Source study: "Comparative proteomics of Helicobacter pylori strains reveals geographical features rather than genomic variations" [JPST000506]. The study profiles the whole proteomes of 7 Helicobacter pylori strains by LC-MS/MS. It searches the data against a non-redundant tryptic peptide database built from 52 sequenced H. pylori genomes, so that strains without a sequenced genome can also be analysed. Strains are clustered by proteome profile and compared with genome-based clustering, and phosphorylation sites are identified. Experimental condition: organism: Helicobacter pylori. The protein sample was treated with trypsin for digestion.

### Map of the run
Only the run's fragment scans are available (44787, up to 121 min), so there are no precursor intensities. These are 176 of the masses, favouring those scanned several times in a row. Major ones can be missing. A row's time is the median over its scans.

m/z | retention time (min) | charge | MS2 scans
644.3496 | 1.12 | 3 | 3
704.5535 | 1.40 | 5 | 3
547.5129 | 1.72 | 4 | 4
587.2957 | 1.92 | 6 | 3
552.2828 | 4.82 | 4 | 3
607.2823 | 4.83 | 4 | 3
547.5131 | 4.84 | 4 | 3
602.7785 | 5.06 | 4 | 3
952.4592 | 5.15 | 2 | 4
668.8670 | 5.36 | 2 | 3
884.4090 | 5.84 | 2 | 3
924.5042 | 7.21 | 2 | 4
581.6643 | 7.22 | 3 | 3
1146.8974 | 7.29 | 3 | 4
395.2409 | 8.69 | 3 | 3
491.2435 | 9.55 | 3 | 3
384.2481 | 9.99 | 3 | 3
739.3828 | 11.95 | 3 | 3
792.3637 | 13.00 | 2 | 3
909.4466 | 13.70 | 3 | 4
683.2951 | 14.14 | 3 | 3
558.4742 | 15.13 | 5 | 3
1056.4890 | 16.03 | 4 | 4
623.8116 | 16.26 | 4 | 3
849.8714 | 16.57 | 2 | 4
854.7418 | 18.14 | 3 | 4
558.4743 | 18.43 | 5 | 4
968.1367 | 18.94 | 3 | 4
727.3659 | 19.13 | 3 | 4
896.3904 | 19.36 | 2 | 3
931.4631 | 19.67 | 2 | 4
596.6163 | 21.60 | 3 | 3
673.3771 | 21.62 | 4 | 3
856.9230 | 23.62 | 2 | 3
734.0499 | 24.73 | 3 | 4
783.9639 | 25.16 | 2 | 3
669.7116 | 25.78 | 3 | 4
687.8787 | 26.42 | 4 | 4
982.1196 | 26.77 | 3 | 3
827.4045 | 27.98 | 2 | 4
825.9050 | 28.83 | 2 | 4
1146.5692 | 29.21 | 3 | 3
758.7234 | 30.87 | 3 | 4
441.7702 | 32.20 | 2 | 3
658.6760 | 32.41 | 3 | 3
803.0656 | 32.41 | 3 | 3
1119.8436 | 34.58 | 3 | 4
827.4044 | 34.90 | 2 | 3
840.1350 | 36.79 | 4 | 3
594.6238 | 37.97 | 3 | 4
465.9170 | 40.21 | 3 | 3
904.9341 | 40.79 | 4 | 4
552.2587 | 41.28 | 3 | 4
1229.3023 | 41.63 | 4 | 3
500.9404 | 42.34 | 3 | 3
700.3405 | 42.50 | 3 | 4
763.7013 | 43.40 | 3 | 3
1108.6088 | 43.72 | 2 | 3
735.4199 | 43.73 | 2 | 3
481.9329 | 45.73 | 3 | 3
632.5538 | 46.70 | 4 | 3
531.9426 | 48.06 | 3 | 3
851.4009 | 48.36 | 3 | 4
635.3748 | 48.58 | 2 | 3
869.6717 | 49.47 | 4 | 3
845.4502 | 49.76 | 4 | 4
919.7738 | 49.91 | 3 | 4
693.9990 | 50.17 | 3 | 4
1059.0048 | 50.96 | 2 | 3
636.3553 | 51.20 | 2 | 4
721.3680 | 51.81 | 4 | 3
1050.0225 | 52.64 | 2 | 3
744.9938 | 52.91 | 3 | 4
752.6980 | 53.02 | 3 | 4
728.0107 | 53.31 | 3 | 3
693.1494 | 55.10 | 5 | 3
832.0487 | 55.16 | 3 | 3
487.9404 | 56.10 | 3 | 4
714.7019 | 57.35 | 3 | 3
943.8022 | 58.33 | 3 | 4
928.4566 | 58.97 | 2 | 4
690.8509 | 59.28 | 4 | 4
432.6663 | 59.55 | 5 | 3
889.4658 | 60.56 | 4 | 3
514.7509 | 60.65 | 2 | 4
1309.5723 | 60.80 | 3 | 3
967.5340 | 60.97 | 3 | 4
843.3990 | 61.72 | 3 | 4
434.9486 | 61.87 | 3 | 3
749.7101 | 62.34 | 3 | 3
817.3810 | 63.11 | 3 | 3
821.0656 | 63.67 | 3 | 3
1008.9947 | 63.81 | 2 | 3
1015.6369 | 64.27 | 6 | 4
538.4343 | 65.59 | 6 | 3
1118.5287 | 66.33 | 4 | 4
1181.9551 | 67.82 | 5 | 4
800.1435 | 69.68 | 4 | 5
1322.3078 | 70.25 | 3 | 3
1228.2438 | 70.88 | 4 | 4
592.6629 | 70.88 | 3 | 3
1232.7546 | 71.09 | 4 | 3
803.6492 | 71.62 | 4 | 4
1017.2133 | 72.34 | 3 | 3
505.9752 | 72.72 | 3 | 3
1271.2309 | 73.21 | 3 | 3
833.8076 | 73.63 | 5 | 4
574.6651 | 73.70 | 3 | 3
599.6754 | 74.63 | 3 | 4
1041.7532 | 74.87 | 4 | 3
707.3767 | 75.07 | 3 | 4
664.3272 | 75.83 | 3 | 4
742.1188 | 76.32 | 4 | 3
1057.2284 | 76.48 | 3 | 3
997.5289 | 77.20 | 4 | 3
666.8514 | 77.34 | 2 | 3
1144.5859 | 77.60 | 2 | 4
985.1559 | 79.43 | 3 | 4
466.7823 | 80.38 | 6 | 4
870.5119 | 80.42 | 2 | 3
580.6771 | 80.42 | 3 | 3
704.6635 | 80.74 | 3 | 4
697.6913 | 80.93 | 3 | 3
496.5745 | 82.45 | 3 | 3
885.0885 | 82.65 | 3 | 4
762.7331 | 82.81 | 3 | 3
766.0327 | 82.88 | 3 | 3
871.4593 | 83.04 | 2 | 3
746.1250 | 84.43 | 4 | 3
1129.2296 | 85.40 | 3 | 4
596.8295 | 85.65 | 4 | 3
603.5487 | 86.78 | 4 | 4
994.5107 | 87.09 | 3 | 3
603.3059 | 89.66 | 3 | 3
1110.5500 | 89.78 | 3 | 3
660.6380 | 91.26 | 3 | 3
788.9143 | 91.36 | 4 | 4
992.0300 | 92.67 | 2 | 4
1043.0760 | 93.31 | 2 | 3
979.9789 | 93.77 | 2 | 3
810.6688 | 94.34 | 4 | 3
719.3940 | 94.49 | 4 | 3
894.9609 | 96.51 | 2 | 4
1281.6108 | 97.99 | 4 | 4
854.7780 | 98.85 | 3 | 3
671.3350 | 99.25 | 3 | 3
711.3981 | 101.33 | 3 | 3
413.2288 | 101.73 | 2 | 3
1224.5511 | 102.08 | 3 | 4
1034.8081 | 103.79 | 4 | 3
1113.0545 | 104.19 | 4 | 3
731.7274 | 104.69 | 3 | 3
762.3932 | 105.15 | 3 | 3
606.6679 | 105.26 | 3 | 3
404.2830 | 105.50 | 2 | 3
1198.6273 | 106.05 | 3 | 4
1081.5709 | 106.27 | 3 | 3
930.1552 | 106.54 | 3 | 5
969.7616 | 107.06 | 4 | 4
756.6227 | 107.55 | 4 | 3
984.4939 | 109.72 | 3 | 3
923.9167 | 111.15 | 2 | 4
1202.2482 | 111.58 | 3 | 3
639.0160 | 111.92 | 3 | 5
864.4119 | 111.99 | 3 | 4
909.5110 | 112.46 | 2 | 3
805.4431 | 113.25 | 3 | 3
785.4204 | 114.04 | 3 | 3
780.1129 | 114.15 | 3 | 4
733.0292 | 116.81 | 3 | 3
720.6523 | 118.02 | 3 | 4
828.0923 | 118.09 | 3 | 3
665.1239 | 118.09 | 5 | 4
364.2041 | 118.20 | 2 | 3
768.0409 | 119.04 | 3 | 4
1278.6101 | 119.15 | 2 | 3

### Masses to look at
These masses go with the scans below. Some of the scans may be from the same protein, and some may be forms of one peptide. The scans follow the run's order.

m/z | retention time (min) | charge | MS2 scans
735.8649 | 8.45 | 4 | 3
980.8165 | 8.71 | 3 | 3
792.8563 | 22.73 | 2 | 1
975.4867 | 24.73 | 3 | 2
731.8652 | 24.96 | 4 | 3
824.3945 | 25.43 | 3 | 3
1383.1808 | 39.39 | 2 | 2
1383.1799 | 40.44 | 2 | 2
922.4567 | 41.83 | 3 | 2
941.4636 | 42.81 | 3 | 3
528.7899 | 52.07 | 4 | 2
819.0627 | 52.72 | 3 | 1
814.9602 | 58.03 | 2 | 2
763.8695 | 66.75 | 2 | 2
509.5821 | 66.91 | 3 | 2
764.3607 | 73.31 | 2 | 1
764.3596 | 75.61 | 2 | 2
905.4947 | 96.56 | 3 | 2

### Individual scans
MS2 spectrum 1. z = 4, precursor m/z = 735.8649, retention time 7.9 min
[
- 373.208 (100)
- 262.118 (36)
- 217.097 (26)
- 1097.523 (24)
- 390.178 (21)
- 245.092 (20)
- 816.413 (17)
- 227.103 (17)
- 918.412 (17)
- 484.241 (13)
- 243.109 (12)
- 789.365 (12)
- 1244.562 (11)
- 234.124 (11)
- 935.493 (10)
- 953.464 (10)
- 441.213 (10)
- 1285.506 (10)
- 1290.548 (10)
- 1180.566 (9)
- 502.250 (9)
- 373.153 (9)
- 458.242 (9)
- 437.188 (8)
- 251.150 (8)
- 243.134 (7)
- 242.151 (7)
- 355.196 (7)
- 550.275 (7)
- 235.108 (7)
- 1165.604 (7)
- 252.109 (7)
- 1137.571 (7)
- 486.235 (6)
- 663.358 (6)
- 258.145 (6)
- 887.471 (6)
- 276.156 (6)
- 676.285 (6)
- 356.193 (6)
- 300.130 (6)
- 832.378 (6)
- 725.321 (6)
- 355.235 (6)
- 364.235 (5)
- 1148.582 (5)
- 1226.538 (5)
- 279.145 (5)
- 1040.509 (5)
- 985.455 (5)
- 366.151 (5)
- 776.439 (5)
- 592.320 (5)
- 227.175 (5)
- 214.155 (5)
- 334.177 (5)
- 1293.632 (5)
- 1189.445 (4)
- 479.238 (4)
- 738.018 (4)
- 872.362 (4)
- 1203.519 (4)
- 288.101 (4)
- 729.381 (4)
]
Annotated peaks:
214.155	internal QL-CO
227.103	internal EP
227.175	internal LL
234.124	a2
242.151	internal QL
243.109	internal NQ
243.134	internal IE
245.092	b2-NH3
251.150	internal IH
252.109	internal HN
258.145	y2-H2O
262.118	b2
276.156	y2
300.130	internal NNA
355.196	y3-H2O
355.235	internal QLL
356.193	y6-H2O(2+)
364.235	internal LIH
366.151	internal HNN
373.153	b3-NH3
373.208	y3
390.178	b3
437.188	internal HNNA
479.238	internal IHNN
484.241	y4-H2O
486.235	b4-NH3
502.250	y4
729.381	y6
738.018	b20(3+)
816.413	y7
953.464	y8
1040.509	y9
1097.523	y10
1148.582	b10-NH3
1165.604	b10
1180.566	y11-CH4SO
1226.538	y11-H2O
1244.562	y11
Ranked matches: {"FNQLLIHNNALSSMLM(+15.99)GSHSNIEPEK": "good", "FNQLLIHNNALSSM(+15.99)LMGSHSNIEPEK": "speculative"}
The fragments leave the site open.
Source protein: Cag pathogenicity island protein (cagA, Q8KZI6)

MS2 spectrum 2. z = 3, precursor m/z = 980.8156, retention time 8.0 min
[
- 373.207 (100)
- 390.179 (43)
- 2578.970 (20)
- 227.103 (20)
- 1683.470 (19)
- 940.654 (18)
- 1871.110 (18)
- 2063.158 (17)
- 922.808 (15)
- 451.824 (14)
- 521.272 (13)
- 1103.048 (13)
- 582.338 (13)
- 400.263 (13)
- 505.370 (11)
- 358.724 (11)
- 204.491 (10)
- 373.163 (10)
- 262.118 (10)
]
Annotated peaks:
262.118	b2
373.207	y3
390.179	b3
Ranked matches: {"FNQLLIHNNALSSMLM(+15.99)GSHSNIEPEK": "speculative", "FNQLLIHNNALSSM(+15.99)LMGSHSNIEPEK": "speculative"}
The fragments leave the site open.
Source protein: Cag pathogenicity island protein (cagA, Q8KZI6), if the peptide is right

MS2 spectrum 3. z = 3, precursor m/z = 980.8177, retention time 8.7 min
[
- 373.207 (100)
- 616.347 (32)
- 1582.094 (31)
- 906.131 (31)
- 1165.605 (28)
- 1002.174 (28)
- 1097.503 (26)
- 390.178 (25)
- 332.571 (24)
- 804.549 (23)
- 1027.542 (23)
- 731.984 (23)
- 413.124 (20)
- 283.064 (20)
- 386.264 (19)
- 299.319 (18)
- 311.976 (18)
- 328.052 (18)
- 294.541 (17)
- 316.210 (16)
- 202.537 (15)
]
Annotated peaks:
373.207	y3
390.178	b3
616.347	b5
1097.503	y10
1165.605	b10
Ranked matches: {"FNQLLIHNNALSSM(+15.99)LMGSHSNIEPEK": "speculative", "FNQLLIHNNALSSMLM(+15.99)GSHSNIEPEK": "speculative"}
The fragments leave the site open.
Source protein: Cag pathogenicity island protein (cagA, Q8KZI6), if the peptide is right

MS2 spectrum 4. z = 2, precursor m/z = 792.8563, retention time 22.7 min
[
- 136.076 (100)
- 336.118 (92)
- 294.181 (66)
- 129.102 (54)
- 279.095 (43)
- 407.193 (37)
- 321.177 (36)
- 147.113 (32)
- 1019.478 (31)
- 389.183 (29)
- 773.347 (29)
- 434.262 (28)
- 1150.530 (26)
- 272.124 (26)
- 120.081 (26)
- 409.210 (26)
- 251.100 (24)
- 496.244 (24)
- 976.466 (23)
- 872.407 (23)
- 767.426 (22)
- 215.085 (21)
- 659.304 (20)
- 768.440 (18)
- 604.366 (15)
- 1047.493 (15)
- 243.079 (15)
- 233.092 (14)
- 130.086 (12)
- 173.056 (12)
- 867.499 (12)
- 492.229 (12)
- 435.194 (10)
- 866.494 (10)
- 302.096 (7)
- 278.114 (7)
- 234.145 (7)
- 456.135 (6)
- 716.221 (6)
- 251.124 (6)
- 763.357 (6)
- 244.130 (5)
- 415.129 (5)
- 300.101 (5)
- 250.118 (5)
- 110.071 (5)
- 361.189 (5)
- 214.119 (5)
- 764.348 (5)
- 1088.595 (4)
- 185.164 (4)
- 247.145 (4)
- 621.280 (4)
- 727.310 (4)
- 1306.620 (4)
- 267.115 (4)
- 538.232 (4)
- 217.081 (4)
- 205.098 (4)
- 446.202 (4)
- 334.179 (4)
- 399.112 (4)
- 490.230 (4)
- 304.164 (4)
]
Annotated peaks:
120.081	Imm-F
129.102	y1-H2O
130.086	y1-NH3
136.076	Imm-Y
147.113	y1
173.056	internal DG
247.145	internal FV
251.100	a2
272.124	internal DGV
279.095	b2
294.181	y2
336.118	b3
407.193	a4
435.194	b4
773.347	y6
872.407	y7
1019.478	y8
1150.530	y9
1306.620	y11
Ranked matches: {"YDGVMFVDYSNFK": "firm"}
Source protein: Cag pathogenicity island protein (cagA, Q8KZI6)

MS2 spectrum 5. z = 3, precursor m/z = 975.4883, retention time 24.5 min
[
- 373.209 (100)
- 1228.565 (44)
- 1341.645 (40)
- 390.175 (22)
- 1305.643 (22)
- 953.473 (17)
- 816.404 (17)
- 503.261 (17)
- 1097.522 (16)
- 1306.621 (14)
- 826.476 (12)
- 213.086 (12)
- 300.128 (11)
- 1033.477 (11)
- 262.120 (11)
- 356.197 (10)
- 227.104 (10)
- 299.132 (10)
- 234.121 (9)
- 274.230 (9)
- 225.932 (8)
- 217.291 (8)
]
Against scan 1, the neutral mass is about 15.99 Da lighter. Shared peaks include that scan's b2, b3, y3, y7, y8 and y10. Shifted by that mass: that scan's y11 to 1228.565.
Annotated peaks:
227.104	internal EP
234.121	a2
262.120	b2
373.209	y3
390.175	b3
503.261	b4
816.404	y7
953.473	y8
1097.522	y10
1228.565	y11
1341.645	y12
Ranked matches: {"FNQLLIHNNALSSMLMGSHSNIEPEK": "good"}
Source protein: Cag pathogenicity island protein (cagA, Q8KZI6)

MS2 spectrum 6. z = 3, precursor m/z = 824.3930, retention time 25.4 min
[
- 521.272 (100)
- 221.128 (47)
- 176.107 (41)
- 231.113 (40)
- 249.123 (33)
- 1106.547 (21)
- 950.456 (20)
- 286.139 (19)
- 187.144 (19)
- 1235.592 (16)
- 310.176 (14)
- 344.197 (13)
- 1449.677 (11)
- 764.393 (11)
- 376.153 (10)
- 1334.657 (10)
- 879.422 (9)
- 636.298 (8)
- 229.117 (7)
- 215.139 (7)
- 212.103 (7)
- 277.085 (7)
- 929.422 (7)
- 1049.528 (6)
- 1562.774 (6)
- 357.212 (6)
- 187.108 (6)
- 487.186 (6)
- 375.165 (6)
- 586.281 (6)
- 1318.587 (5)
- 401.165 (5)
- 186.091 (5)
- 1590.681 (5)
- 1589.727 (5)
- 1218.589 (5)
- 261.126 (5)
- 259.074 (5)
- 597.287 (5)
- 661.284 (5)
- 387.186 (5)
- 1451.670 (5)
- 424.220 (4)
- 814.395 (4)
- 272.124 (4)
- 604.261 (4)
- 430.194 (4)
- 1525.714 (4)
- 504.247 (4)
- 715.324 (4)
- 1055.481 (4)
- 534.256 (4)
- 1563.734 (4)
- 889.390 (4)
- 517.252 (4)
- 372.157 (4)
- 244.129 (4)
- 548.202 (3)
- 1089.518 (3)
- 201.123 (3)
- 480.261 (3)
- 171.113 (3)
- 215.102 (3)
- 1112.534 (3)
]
Annotated peaks:
171.113	internal LG
187.108	internal DV-CO
187.144	internal TL-CO
201.123	internal EV-CO
212.103	internal PN
215.102	internal DV
215.139	internal TL
221.128	a2
229.117	internal EV
231.113	b2-H2O
244.129	internal DK
249.123	b2
259.074	internal M(+15.99)E-H2O
277.085	internal M(+15.99)E
286.139	internal LGD
310.176	y2
344.197	b3-H2O
375.165	internal PNY
376.153	internal M(+15.99)EV
387.186	internal TLGD
401.165	internal DVEG
424.220	y3
430.194	internal ADKD
504.247	y4-NH3
521.272	y4
534.256	b5
636.298	y5
764.393	y6
879.422	y7
950.456	y8
1049.528	y9
1055.481	y19(2+)
1089.518	y10-NH3
1106.547	y10
1235.592	y11
1334.657	y12
1449.677	y13
1562.774	y14
Ranked matches: {"FTLGDM(+15.99)EVLDVEGVADKDPNYK": "tentative", "FTLGDVEM(+15.99)LDVEGVADKDPNYK": "tentative"}
Another sequence also explains some of the peaks.

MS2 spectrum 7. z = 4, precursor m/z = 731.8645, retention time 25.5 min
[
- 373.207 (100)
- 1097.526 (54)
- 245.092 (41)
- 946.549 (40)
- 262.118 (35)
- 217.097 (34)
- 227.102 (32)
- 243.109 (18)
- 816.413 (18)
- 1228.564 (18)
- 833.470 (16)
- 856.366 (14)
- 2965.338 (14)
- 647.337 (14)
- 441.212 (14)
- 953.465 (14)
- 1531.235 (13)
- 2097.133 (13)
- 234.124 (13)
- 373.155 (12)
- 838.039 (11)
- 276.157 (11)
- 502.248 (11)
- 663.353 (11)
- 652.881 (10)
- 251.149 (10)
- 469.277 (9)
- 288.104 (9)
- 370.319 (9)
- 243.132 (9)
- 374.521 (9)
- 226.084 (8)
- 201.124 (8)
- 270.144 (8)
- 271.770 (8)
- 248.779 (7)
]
The same neutral mass as scan 5, at another charge. Recurring here: scan 5's b2, y3, y7, y8, y10 and y11.
Annotated peaks:
201.124	internal LS
227.102	internal EP
234.124	a2
243.109	internal NQ
243.132	internal IE
245.092	b2-NH3
251.149	internal IH
262.118	b2
276.157	y2
373.155	b3-NH3
373.207	y3
469.277	internal NQLL
502.248	y4
816.413	y7
953.465	y8
1097.526	y10
1228.564	y11
Ranked matches: {"FNQLLIHNNALSSMLMGSHSNIEPEK": "good"}
Source protein: Cag pathogenicity island protein (cagA, Q8KZI6)

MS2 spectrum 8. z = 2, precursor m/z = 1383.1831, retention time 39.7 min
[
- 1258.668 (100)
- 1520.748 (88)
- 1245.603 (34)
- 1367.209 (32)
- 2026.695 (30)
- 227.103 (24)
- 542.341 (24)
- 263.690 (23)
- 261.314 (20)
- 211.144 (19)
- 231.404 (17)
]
Annotated peaks:
211.144	internal PI
227.103	internal PE
1245.603	b12
1258.668	y11
1520.748	y13
Ranked matches: {"SASPEPIYATIDFDEANQAGFPLRR": "tentative"}
Source protein: Cag pathogenicity island protein (cagA, Q8KZI6), if the peptide is right

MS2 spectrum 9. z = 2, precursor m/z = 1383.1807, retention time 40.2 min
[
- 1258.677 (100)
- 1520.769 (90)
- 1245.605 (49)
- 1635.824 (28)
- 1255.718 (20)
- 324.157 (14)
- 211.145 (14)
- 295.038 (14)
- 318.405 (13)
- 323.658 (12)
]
Annotated peaks:
211.145	internal PI
324.157	internal PEP
1245.605	b12
1258.677	y11
1520.769	y13
Ranked matches: {"SASPEPIYATIDFDEANQAGFPLRR": "tentative"}
Source protein: Cag pathogenicity island protein (cagA, Q8KZI6), if the peptide is right

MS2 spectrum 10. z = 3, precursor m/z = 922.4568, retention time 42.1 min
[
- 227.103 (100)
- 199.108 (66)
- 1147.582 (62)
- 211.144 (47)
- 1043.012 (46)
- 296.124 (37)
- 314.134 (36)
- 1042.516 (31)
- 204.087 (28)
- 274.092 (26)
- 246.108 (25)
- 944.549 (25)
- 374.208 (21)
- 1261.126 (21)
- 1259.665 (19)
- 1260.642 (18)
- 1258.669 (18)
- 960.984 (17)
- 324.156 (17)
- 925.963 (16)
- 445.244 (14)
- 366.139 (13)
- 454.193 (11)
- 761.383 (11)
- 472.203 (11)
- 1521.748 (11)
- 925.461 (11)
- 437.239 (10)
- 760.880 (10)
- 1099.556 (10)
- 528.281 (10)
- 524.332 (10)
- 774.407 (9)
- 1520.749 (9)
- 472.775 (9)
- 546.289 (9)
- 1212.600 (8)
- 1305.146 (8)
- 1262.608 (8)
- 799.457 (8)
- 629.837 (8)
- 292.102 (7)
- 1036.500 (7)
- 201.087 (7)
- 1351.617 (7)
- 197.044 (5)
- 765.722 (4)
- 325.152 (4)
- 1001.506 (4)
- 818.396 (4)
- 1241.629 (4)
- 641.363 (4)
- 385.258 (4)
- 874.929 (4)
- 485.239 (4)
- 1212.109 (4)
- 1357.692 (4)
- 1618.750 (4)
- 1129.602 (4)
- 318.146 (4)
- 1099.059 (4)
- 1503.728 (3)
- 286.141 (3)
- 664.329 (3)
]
Annotated peaks:
246.108	b3
296.124	internal SPE-H2O
314.134	internal SPE
324.156	internal PEP
325.152	b4-H2O
374.208	internal PIY
437.239	internal PEPI
445.244	internal PIYA
454.193	b5-H2O
472.203	b5
472.775	y8(2+)
524.332	y4-NH3
546.289	internal PIYAT
629.837	y11(2+)
664.329	b7-H2O
760.880	y13(2+)
761.383	y13(2+)+i
799.457	y7-NH3
818.396	y14(2+)
874.929	y15(2+)
925.461	y16(2+)
925.963	y16(2+)+i
944.549	y8
960.984	y17(2+)
1042.516	y18(2+)
1043.012	y18(2+)+i
1099.059	y19(2+)
1129.602	y10
1147.582	y20(2+)
1212.109	y21(2+)
1241.629	y11-NH3
1258.669	y11
1259.665	y11+i
1260.642	y22(2+)
1503.728	y13-NH3
1520.749	y13
1521.748	y13+i
1618.750	b15-H2O
Ranked matches: {"SASPEPIYATIDFDEANQAGFPLRR": "firm"}
Source protein: Cag pathogenicity island protein (cagA, Q8KZI6)

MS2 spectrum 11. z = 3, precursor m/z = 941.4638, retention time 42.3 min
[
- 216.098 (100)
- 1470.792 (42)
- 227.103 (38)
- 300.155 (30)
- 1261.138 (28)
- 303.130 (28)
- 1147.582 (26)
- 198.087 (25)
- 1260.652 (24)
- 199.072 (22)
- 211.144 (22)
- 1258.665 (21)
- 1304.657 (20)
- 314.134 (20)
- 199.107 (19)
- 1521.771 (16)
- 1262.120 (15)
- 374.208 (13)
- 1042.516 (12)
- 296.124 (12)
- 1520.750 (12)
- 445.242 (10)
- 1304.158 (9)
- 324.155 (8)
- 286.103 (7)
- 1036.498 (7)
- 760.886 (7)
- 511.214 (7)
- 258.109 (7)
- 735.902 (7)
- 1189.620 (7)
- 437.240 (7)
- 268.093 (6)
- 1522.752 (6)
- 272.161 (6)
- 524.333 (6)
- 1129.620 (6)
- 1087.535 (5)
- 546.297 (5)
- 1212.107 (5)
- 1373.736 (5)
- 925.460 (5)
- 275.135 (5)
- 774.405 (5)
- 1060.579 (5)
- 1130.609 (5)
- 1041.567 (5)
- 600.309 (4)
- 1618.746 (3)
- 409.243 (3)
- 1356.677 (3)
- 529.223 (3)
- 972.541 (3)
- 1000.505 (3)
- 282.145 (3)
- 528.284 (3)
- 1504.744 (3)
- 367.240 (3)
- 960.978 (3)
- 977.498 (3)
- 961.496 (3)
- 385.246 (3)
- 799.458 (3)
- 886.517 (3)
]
Annotated peaks:
198.087	b2-H2O
199.107	internal PE-CO
211.144	internal PI
216.098	b2
227.103	internal PE
275.135	a3
296.124	internal SPE-H2O
303.130	b3
314.134	internal SPE
324.155	internal PEP
374.208	internal PIY
437.240	internal PEPI
445.242	internal PIYA
511.214	b5-H2O
524.333	y4-NH3
529.223	b5
760.886	y13(2+)
799.458	y7-NH3
925.460	y16(2+)
960.978	y17(2+)
1041.567	y9-NH3
1042.516	y18(2+)
1129.620	y10
1147.582	y20(2+)
1212.107	y21(2+)
1258.665	y11
1260.652	y22(2+)
1304.158	y23(2+)
1304.657	y23(2+)+i
1356.677	y12-NH3
1520.750	y13
1618.746	y14-NH3
Ranked matches: {"(+57.02)-SASPEPIYATIDFDEANQAGFPLRR": "tentative"}
Source protein: Cag pathogenicity island protein (cagA, Q8KZI6), if the peptide is right

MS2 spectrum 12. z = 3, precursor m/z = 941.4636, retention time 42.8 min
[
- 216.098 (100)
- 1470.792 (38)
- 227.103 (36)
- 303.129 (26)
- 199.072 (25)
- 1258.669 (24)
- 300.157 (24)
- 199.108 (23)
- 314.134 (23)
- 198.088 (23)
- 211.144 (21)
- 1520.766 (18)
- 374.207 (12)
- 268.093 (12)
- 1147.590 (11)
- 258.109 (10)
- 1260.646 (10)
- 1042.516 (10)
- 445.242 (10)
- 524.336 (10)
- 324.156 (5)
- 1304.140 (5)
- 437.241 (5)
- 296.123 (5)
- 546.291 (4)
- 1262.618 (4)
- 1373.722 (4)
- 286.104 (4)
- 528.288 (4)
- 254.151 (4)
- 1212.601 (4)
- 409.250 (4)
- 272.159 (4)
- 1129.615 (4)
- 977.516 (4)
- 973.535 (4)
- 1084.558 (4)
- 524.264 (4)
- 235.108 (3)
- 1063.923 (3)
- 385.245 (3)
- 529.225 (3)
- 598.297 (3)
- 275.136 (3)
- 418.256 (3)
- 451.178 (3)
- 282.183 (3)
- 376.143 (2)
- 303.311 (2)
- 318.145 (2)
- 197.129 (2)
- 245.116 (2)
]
Annotated peaks:
198.088	b2-H2O
199.108	internal PE-CO
211.144	internal PI
216.098	b2
227.103	internal PE
235.108	internal YA
275.136	a3
296.123	internal SPE-H2O
303.129	b3
314.134	internal SPE
324.156	internal PEP
374.207	internal PIY
437.241	internal PEPI
445.242	internal PIYA
524.336	y4-NH3
529.225	b5
546.291	internal PIYAT
1042.516	y18(2+)
1129.615	y10
1147.590	y20(2+)
1258.669	y11
1260.646	y22(2+)
1304.140	y23(2+)
1520.766	y13
Ranked matches: {"(+57.02)-SASPEPIYATIDFDEANQAGFPLRR": "tentative"}
Source protein: Cag pathogenicity island protein (cagA, Q8KZI6), if the peptide is right

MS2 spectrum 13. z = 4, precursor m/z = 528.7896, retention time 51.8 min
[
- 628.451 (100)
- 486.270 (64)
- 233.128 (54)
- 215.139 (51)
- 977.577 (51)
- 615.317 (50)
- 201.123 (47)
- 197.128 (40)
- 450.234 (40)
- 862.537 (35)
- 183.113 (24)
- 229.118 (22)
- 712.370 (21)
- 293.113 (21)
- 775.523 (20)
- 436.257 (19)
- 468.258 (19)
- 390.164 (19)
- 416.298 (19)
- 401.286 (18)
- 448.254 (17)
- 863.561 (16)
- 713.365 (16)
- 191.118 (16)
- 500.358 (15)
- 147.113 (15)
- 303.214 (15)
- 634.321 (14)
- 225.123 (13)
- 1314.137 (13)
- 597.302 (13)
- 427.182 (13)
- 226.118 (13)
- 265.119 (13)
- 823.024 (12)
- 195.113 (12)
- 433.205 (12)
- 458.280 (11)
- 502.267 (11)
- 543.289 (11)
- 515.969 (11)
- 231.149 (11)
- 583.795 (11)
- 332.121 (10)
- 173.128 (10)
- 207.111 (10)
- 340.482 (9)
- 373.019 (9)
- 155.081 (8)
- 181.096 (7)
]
Annotated peaks:
147.113	y1
201.123	a2
229.118	b2
265.119	internal YE-CO
293.113	internal YE
303.214	y2
390.164	internal EPY
416.298	y3
486.270	b4-H2O
502.267	internal KFEP
615.317	b5-H2O
628.451	y5
712.370	b6-H2O
775.523	y6
977.577	y8
Ranked matches: {"EVKFEPYELDSFVLLRK": "firm"}
Source protein: Glutamate--tRNA ligase (gltX_2, A0A238GVA0)

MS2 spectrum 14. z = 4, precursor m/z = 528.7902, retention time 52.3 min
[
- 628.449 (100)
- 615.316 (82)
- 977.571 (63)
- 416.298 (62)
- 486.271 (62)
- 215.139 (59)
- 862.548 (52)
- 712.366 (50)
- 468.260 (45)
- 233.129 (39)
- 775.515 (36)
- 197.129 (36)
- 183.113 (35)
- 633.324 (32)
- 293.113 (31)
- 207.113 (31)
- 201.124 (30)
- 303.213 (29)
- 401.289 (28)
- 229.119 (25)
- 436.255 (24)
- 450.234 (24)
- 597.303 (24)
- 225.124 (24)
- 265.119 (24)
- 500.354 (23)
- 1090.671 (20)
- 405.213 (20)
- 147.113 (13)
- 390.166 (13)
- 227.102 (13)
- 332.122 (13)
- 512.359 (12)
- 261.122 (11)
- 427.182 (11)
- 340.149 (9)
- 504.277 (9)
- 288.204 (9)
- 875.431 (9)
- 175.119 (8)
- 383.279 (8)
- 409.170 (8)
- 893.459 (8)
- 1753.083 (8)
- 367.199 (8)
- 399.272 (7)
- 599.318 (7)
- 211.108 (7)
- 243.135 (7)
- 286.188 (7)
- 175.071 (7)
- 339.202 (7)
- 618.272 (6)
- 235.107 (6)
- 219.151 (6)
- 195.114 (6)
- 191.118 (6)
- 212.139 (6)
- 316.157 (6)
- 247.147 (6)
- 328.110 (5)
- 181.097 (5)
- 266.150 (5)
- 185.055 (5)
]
The same precursor as scan 13. Recurring here: that scan's b2, y1, y2, y3, y5, y6 and y8.
Annotated peaks:
147.113	y1
201.124	a2
207.113	internal SF-CO
211.108	b2-H2O
215.139	internal EL-CO
225.124	internal EL-H2O
227.102	internal EP
229.119	b2
233.129	internal PY-CO
235.107	internal SF
243.135	internal EL
261.122	internal PY
265.119	internal YE-CO
286.188	y2-NH3
293.113	internal YE
303.213	y2
339.202	b3-H2O
383.279	internal LLR
390.166	internal EPY
399.272	y3-NH3
405.213	internal KFE
416.298	y3
486.271	b4-H2O
504.277	b4
512.359	y4-NH3
615.316	b5-H2O
618.272	internal PYELD
628.449	y5
633.324	b5
712.366	b6-H2O
775.515	y6
862.548	y7
875.431	b7-H2O
977.571	y8
1090.671	y9
Ranked matches: {"EVKFEPYELDSFVLLRK": "firm"}
Source protein: Glutamate--tRNA ligase (gltX_2, A0A238GVA0)

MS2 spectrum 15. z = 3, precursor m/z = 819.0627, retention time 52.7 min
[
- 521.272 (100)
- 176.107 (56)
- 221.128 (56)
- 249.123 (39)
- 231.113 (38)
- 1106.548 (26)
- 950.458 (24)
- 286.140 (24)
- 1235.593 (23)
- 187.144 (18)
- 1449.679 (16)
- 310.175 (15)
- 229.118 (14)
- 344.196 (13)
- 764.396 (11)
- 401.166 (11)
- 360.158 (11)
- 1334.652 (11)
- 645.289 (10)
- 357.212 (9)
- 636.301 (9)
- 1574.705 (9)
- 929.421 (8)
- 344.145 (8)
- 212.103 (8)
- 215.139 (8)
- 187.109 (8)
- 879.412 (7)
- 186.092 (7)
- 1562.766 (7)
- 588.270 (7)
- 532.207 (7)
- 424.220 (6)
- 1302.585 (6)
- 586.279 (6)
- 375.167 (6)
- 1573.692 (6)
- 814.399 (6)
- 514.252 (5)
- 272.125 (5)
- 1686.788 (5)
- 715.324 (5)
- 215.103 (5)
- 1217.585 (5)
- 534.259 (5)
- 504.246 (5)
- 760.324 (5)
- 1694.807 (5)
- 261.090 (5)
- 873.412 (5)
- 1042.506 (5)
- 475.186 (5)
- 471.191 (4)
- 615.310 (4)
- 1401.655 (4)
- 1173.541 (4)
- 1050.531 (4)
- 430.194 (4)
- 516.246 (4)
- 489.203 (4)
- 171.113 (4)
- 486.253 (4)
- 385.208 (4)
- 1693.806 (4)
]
Annotated peaks:
171.113	internal LG
187.109	internal DV-CO
187.144	internal TL-CO
212.103	internal PN
215.103	internal DV
215.139	internal TL
221.128	a2
229.118	internal VE
231.113	b2-H2O
249.123	b2
261.090	internal EM
272.125	internal GDV
286.140	internal LGD
310.175	y2
344.145	internal DVE
344.196	b3-H2O
360.158	internal VEM
375.167	internal PNY
385.208	internal LGDV
401.166	internal GDVE
424.220	y3
430.194	internal ADKD
475.186	internal DVEM
489.203	internal EMLD
504.246	y4-NH3
516.246	b5-H2O
521.272	y4
534.259	b5
615.310	b6-H2O
636.301	y5
764.396	y6
879.412	y7
950.458	y8
1106.548	y10
1217.585	y11-H2O
1235.593	y11
1334.652	y12
1449.679	y13
1562.766	y14
1693.806	y15
1694.807	y15+i
Ranked matches: {"FTLGDVEMLDVEGVADKDPNYK": "fair", "FTLGDMEVLDVEGVADKDPNYK": "speculative"}
Another sequence also explains some of the peaks.
Source protein: Cag pathogenicity island protein (cagA, Q8KZI6), if the peptide is right

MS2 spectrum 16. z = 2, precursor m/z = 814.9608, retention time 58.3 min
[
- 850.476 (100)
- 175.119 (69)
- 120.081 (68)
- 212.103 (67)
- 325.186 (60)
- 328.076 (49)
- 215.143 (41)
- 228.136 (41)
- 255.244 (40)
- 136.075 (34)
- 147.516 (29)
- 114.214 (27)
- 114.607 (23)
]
Annotated peaks:
136.075	Imm-Y
175.119	y1
212.103	internal PN
228.136	internal NL
325.186	b3
850.476	b8
Ranked matches: {"LPNLNNLAITNYIR": "speculative", "LPNLNNLAITNYLR": "speculative"}
I/L variants: identical fragment masses.
Source protein: Cag pathogenicity island protein (cagA, Q8KZI6), if the peptide is right

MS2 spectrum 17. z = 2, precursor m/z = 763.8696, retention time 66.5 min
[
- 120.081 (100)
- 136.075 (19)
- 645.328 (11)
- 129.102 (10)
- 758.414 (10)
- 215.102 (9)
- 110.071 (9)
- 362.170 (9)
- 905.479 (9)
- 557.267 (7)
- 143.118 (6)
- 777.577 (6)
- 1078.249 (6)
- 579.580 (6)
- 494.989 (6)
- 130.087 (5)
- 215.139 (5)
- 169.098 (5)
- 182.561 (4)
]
Annotated peaks:
120.081	Imm-F
129.102	y1-H2O
130.087	y1-NH3
215.102	b2
362.170	b3
557.267	y5-NH3
645.328	y6
758.414	y7
905.479	y8
Ranked matches: {"VDFMEFLAQNNAK": "good"}
Source protein: Cag pathogenicity island protein (cagA, Q8KZI6)

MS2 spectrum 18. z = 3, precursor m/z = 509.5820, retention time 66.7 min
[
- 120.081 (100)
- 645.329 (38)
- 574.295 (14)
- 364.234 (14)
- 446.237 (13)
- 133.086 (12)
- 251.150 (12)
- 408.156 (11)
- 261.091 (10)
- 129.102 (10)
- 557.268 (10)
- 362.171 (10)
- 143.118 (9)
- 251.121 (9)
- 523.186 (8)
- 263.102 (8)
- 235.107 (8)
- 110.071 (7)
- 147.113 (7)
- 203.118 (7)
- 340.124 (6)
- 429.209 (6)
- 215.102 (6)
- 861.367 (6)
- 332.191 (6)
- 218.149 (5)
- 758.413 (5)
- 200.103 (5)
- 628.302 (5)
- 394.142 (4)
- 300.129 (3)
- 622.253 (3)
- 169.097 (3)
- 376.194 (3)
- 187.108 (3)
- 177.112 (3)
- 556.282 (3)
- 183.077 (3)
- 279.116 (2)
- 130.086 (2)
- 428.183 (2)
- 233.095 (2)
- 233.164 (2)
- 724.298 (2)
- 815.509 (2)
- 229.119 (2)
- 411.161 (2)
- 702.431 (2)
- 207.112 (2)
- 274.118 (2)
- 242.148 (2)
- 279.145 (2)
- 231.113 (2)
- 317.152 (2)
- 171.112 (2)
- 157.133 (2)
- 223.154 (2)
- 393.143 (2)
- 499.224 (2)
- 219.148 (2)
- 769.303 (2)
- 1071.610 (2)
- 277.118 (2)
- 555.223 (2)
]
Same neutral mass as scan 17, in a different charge state and at about the same time. Shared peaks include that scan's b2, b3, y6 and y7.
Annotated peaks:
120.081	Imm-F
129.102	y1-H2O
130.086	y1-NH3
147.113	y1
187.108	a2
200.103	internal AQ
215.102	b2
218.149	y2
233.095	internal ME-CO
235.107	internal DF-CO
251.121	internal FM-CO
261.091	internal ME
263.102	internal DF
277.118	internal EF
279.116	internal FM
300.129	internal NNA
332.191	y3
362.171	b3
394.142	internal DFM
408.156	internal FME
429.209	y4-NH3
446.237	y4
523.186	internal DFME
555.223	internal FMEF
557.268	y5-NH3
574.295	y5
622.253	b5
628.302	y6-NH3
645.329	y6
758.413	y7
Ranked matches: {"VDFMEFLAQNNAK": "firm"}
Source protein: Cag pathogenicity island protein (cagA, Q8KZI6)
Looks chimeric with: LHIPIAGIVENMGSFVC(+57.02)EHC(+57.02)KK (5+, m/z 508.66): b2 251.150, b3 364.234, b7 702.431, b8 815.509, y6 861.367

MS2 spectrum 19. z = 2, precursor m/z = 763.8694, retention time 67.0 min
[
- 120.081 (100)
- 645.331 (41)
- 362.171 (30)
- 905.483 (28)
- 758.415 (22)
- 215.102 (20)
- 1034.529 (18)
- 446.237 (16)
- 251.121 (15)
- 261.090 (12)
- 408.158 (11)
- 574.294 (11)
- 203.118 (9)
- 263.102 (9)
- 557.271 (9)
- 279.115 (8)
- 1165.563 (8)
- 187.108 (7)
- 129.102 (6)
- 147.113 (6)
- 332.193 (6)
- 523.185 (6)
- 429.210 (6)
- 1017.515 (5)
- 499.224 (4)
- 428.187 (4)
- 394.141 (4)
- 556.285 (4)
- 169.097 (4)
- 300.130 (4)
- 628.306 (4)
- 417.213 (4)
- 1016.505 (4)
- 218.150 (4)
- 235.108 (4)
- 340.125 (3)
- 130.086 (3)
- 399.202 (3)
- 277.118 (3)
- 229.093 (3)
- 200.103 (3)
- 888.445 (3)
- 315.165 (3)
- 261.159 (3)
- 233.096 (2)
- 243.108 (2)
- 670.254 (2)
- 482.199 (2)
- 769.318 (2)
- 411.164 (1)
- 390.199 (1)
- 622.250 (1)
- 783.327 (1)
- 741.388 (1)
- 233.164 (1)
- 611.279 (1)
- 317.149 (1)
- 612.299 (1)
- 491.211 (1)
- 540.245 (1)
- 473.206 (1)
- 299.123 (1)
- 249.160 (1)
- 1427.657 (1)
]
Same neutral mass as scan 18, at another charge and at about the same time. The peaks in common include scan 18's b5, y1, y2, y3, y4, y5, y6 and y7.
Annotated peaks:
120.081	Imm-F
129.102	y1-H2O
130.086	y1-NH3
147.113	y1
187.108	a2
200.103	internal AQ
215.102	b2
218.150	y2
229.093	internal NN
233.096	internal ME-CO
233.164	internal FL-CO
235.108	internal DF-CO
243.108	internal QN
251.121	internal FM-CO
261.090	internal ME
261.159	internal FL
263.102	internal DF
277.118	internal EF
279.115	internal FM
300.130	internal NNA
315.165	y3-NH3
332.193	y3
362.171	b3
390.199	internal EFL
394.141	internal DFM
408.158	internal FME
428.187	internal AQNN
429.210	y4-NH3
446.237	y4
523.185	internal DFME
557.271	y5-NH3
574.294	y5
622.250	b5
628.306	y6-NH3
645.331	y6
741.388	y7-NH3
758.415	y7
769.318	b6
905.483	y8
1034.529	y9
1165.563	y10
1427.657	y12
Ranked matches: {"VDFMEFLAQNNAK": "firm"}
Source protein: Cag pathogenicity island protein (cagA, Q8KZI6)

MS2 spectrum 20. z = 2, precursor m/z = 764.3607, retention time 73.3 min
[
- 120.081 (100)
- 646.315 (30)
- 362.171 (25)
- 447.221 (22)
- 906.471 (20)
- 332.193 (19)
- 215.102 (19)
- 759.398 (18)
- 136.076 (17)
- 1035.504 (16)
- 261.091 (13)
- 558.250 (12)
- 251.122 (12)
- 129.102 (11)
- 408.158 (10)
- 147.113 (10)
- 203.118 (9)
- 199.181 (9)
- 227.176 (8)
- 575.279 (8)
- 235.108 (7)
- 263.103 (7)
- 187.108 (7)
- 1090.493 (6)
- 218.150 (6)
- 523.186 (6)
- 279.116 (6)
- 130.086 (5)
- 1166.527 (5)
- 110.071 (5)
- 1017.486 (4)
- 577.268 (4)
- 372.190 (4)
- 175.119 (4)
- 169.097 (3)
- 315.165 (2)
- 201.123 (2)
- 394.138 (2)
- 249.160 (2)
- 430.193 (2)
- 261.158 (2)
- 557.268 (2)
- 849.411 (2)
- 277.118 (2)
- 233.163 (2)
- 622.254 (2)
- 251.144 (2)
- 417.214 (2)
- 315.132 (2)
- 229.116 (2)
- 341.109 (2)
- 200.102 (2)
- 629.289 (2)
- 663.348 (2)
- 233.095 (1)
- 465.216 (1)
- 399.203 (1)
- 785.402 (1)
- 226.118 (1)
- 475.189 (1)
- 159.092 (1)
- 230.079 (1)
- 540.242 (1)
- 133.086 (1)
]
Compared with scan 17, the neutral mass is about 0.98 Da heavier. Recurring here: that scan's b2 and b3. Moved by the same mass: scan 17's y6 to 646.315, y7 to 759.398, y8 to 906.471.
Annotated peaks:
120.081	Imm-F
129.102	y1-H2O
130.086	y1-NH3
147.113	y1
187.108	a2
200.102	internal AQ
201.123	y2-NH3
215.102	b2
218.150	y2
230.079	internal N(+0.98)N
233.095	internal ME-CO
233.163	internal FL-CO
235.108	internal DF-CO
251.122	internal FM-CO
261.091	internal ME
261.158	internal FL
263.103	internal DF
277.118	internal EF
279.116	internal FM
315.132	internal AQN(+0.98)
315.165	y3-NH3
332.193	y3
362.171	b3
408.158	internal FME
430.193	y4-NH3
447.221	y4
523.186	internal DFME
558.250	y5-NH3
575.279	y5
622.254	b5
629.289	y6-NH3
646.315	y6
759.398	y7
906.471	y8
1035.504	y9
Ranked matches: {"VDFMEFLAQN(+0.98)NAK": "good"}
Source protein: Cag pathogenicity island protein (cagA, Q8KZI6)

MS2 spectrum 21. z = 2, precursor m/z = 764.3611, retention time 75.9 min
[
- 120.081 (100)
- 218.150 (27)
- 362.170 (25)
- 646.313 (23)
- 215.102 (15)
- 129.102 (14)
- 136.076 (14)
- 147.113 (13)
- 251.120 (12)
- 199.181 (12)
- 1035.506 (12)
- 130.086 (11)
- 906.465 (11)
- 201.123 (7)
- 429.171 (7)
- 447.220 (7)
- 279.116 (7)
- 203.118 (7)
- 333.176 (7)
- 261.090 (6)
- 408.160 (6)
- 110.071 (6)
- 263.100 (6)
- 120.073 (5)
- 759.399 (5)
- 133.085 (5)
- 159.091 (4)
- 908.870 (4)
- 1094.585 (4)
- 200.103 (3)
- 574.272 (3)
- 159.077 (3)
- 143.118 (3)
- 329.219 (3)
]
The same precursor as scan 20, but 3 min later. A modification may sit on another residue here, which would move the fragments between the two sites. Recurring here: scan 20's b3, y1, y2, y4, y6, y7, y8 and y9.
Annotated peaks:
120.081	Imm-F
129.102	y1-H2O
130.086	y1-NH3
147.113	y1
200.103	internal AQ
201.123	y2-NH3
215.102	b2
218.150	y2
251.120	internal FM-CO
261.090	internal ME
263.100	internal DF
279.116	internal FM
333.176	y3
362.170	b3
408.160	internal FME
429.171	internal AQNN(+0.98)
447.220	y4
646.313	y6
759.399	y7
906.465	y8
1035.506	y9
Ranked matches: {"VDFMEFLAQNN(+0.98)AK": "firm"}
Source protein: Cag pathogenicity island protein (cagA, Q8KZI6)

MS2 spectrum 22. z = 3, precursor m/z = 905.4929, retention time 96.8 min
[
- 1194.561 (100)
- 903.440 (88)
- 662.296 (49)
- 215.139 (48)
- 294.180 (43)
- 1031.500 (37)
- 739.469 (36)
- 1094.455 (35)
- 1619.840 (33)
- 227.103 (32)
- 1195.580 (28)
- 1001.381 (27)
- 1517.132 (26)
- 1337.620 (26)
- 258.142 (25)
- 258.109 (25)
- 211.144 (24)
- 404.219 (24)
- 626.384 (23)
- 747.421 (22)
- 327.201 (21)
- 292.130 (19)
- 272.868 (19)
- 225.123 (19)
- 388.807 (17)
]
Annotated peaks:
211.144	internal PI
215.139	internal IT
258.109	internal QE
258.142	y2-H2O
292.130	internal YQ
327.201	internal LVN
626.384	b7
662.296	y5
739.469	b8
903.440	y7
1031.500	y8
1194.561	y9
Ranked matches: {"VVGGISLLVNGSPITLYQIQEEQEK": "good"}
Source protein: SurA protein (B0X64_04930, A0A4Y4XKU2)

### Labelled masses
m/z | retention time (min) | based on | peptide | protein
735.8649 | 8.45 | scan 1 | FNQLLIHNNALSSMLM(+15.99)GSHSNIEPEK (site uncertain) | cagA
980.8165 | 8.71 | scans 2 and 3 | FNQLLIHNNALSSM(+15.99)LMGSHSNIEPEK (only a guess) | cagA, if the peptide is right
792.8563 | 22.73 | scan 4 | YDGVMFVDYSNFK | cagA
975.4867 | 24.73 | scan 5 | FNQLLIHNNALSSMLMGSHSNIEPEK | cagA
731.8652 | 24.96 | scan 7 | FNQLLIHNNALSSMLMGSHSNIEPEK | cagA
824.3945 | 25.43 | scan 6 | FTLGDM(+15.99)EVLDVEGVADKDPNYK (only a guess) | -
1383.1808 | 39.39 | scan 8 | SASPEPIYATIDFDEANQAGFPLRR (uncertain) | cagA, if the peptide is right
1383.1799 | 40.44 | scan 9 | SASPEPIYATIDFDEANQAGFPLRR (uncertain) | cagA, if the peptide is right
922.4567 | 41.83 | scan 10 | SASPEPIYATIDFDEANQAGFPLRR | cagA
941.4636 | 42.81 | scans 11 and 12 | (+57.02)-SASPEPIYATIDFDEANQAGFPLRR (only a guess) | cagA, if the peptide is right
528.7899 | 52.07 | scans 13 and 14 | EVKFEPYELDSFVLLRK | Glutamate--tRNA ligase (A0A238GVA0)
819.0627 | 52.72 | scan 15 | FTLGDVEMLDVEGVADKDPNYK (uncertain) | cagA, if the peptide is right
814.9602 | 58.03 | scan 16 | LPNLNNLAITNYIR (only a guess) | cagA, if the peptide is right
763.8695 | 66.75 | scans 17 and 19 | VDFMEFLAQNNAK | cagA
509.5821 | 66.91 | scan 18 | VDFMEFLAQNNAK | cagA
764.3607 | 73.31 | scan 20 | VDFMEFLAQN(+0.98)NAK | cagA
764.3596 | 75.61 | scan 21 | VDFMEFLAQNN(+0.98)AK | cagA
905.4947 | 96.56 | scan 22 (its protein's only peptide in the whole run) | VVGGISLLVNGSPITLYQIQEEQEK | SurA protein (A0A4Y4XKU2) (rests on one peptide)

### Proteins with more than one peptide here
- Scans 1, 4, 5, 7, 10, 17, 18, 19, 20 and 21: 4 peptides of Cag pathogenicity island protein (cagA, Q8KZI6). These scans cover residues 290-315, 398-410, 496-508 and 949-973 of its 1172 residues. Scans 2, 3, 8, 9, 11, 12, 15 and 16 may belong here too.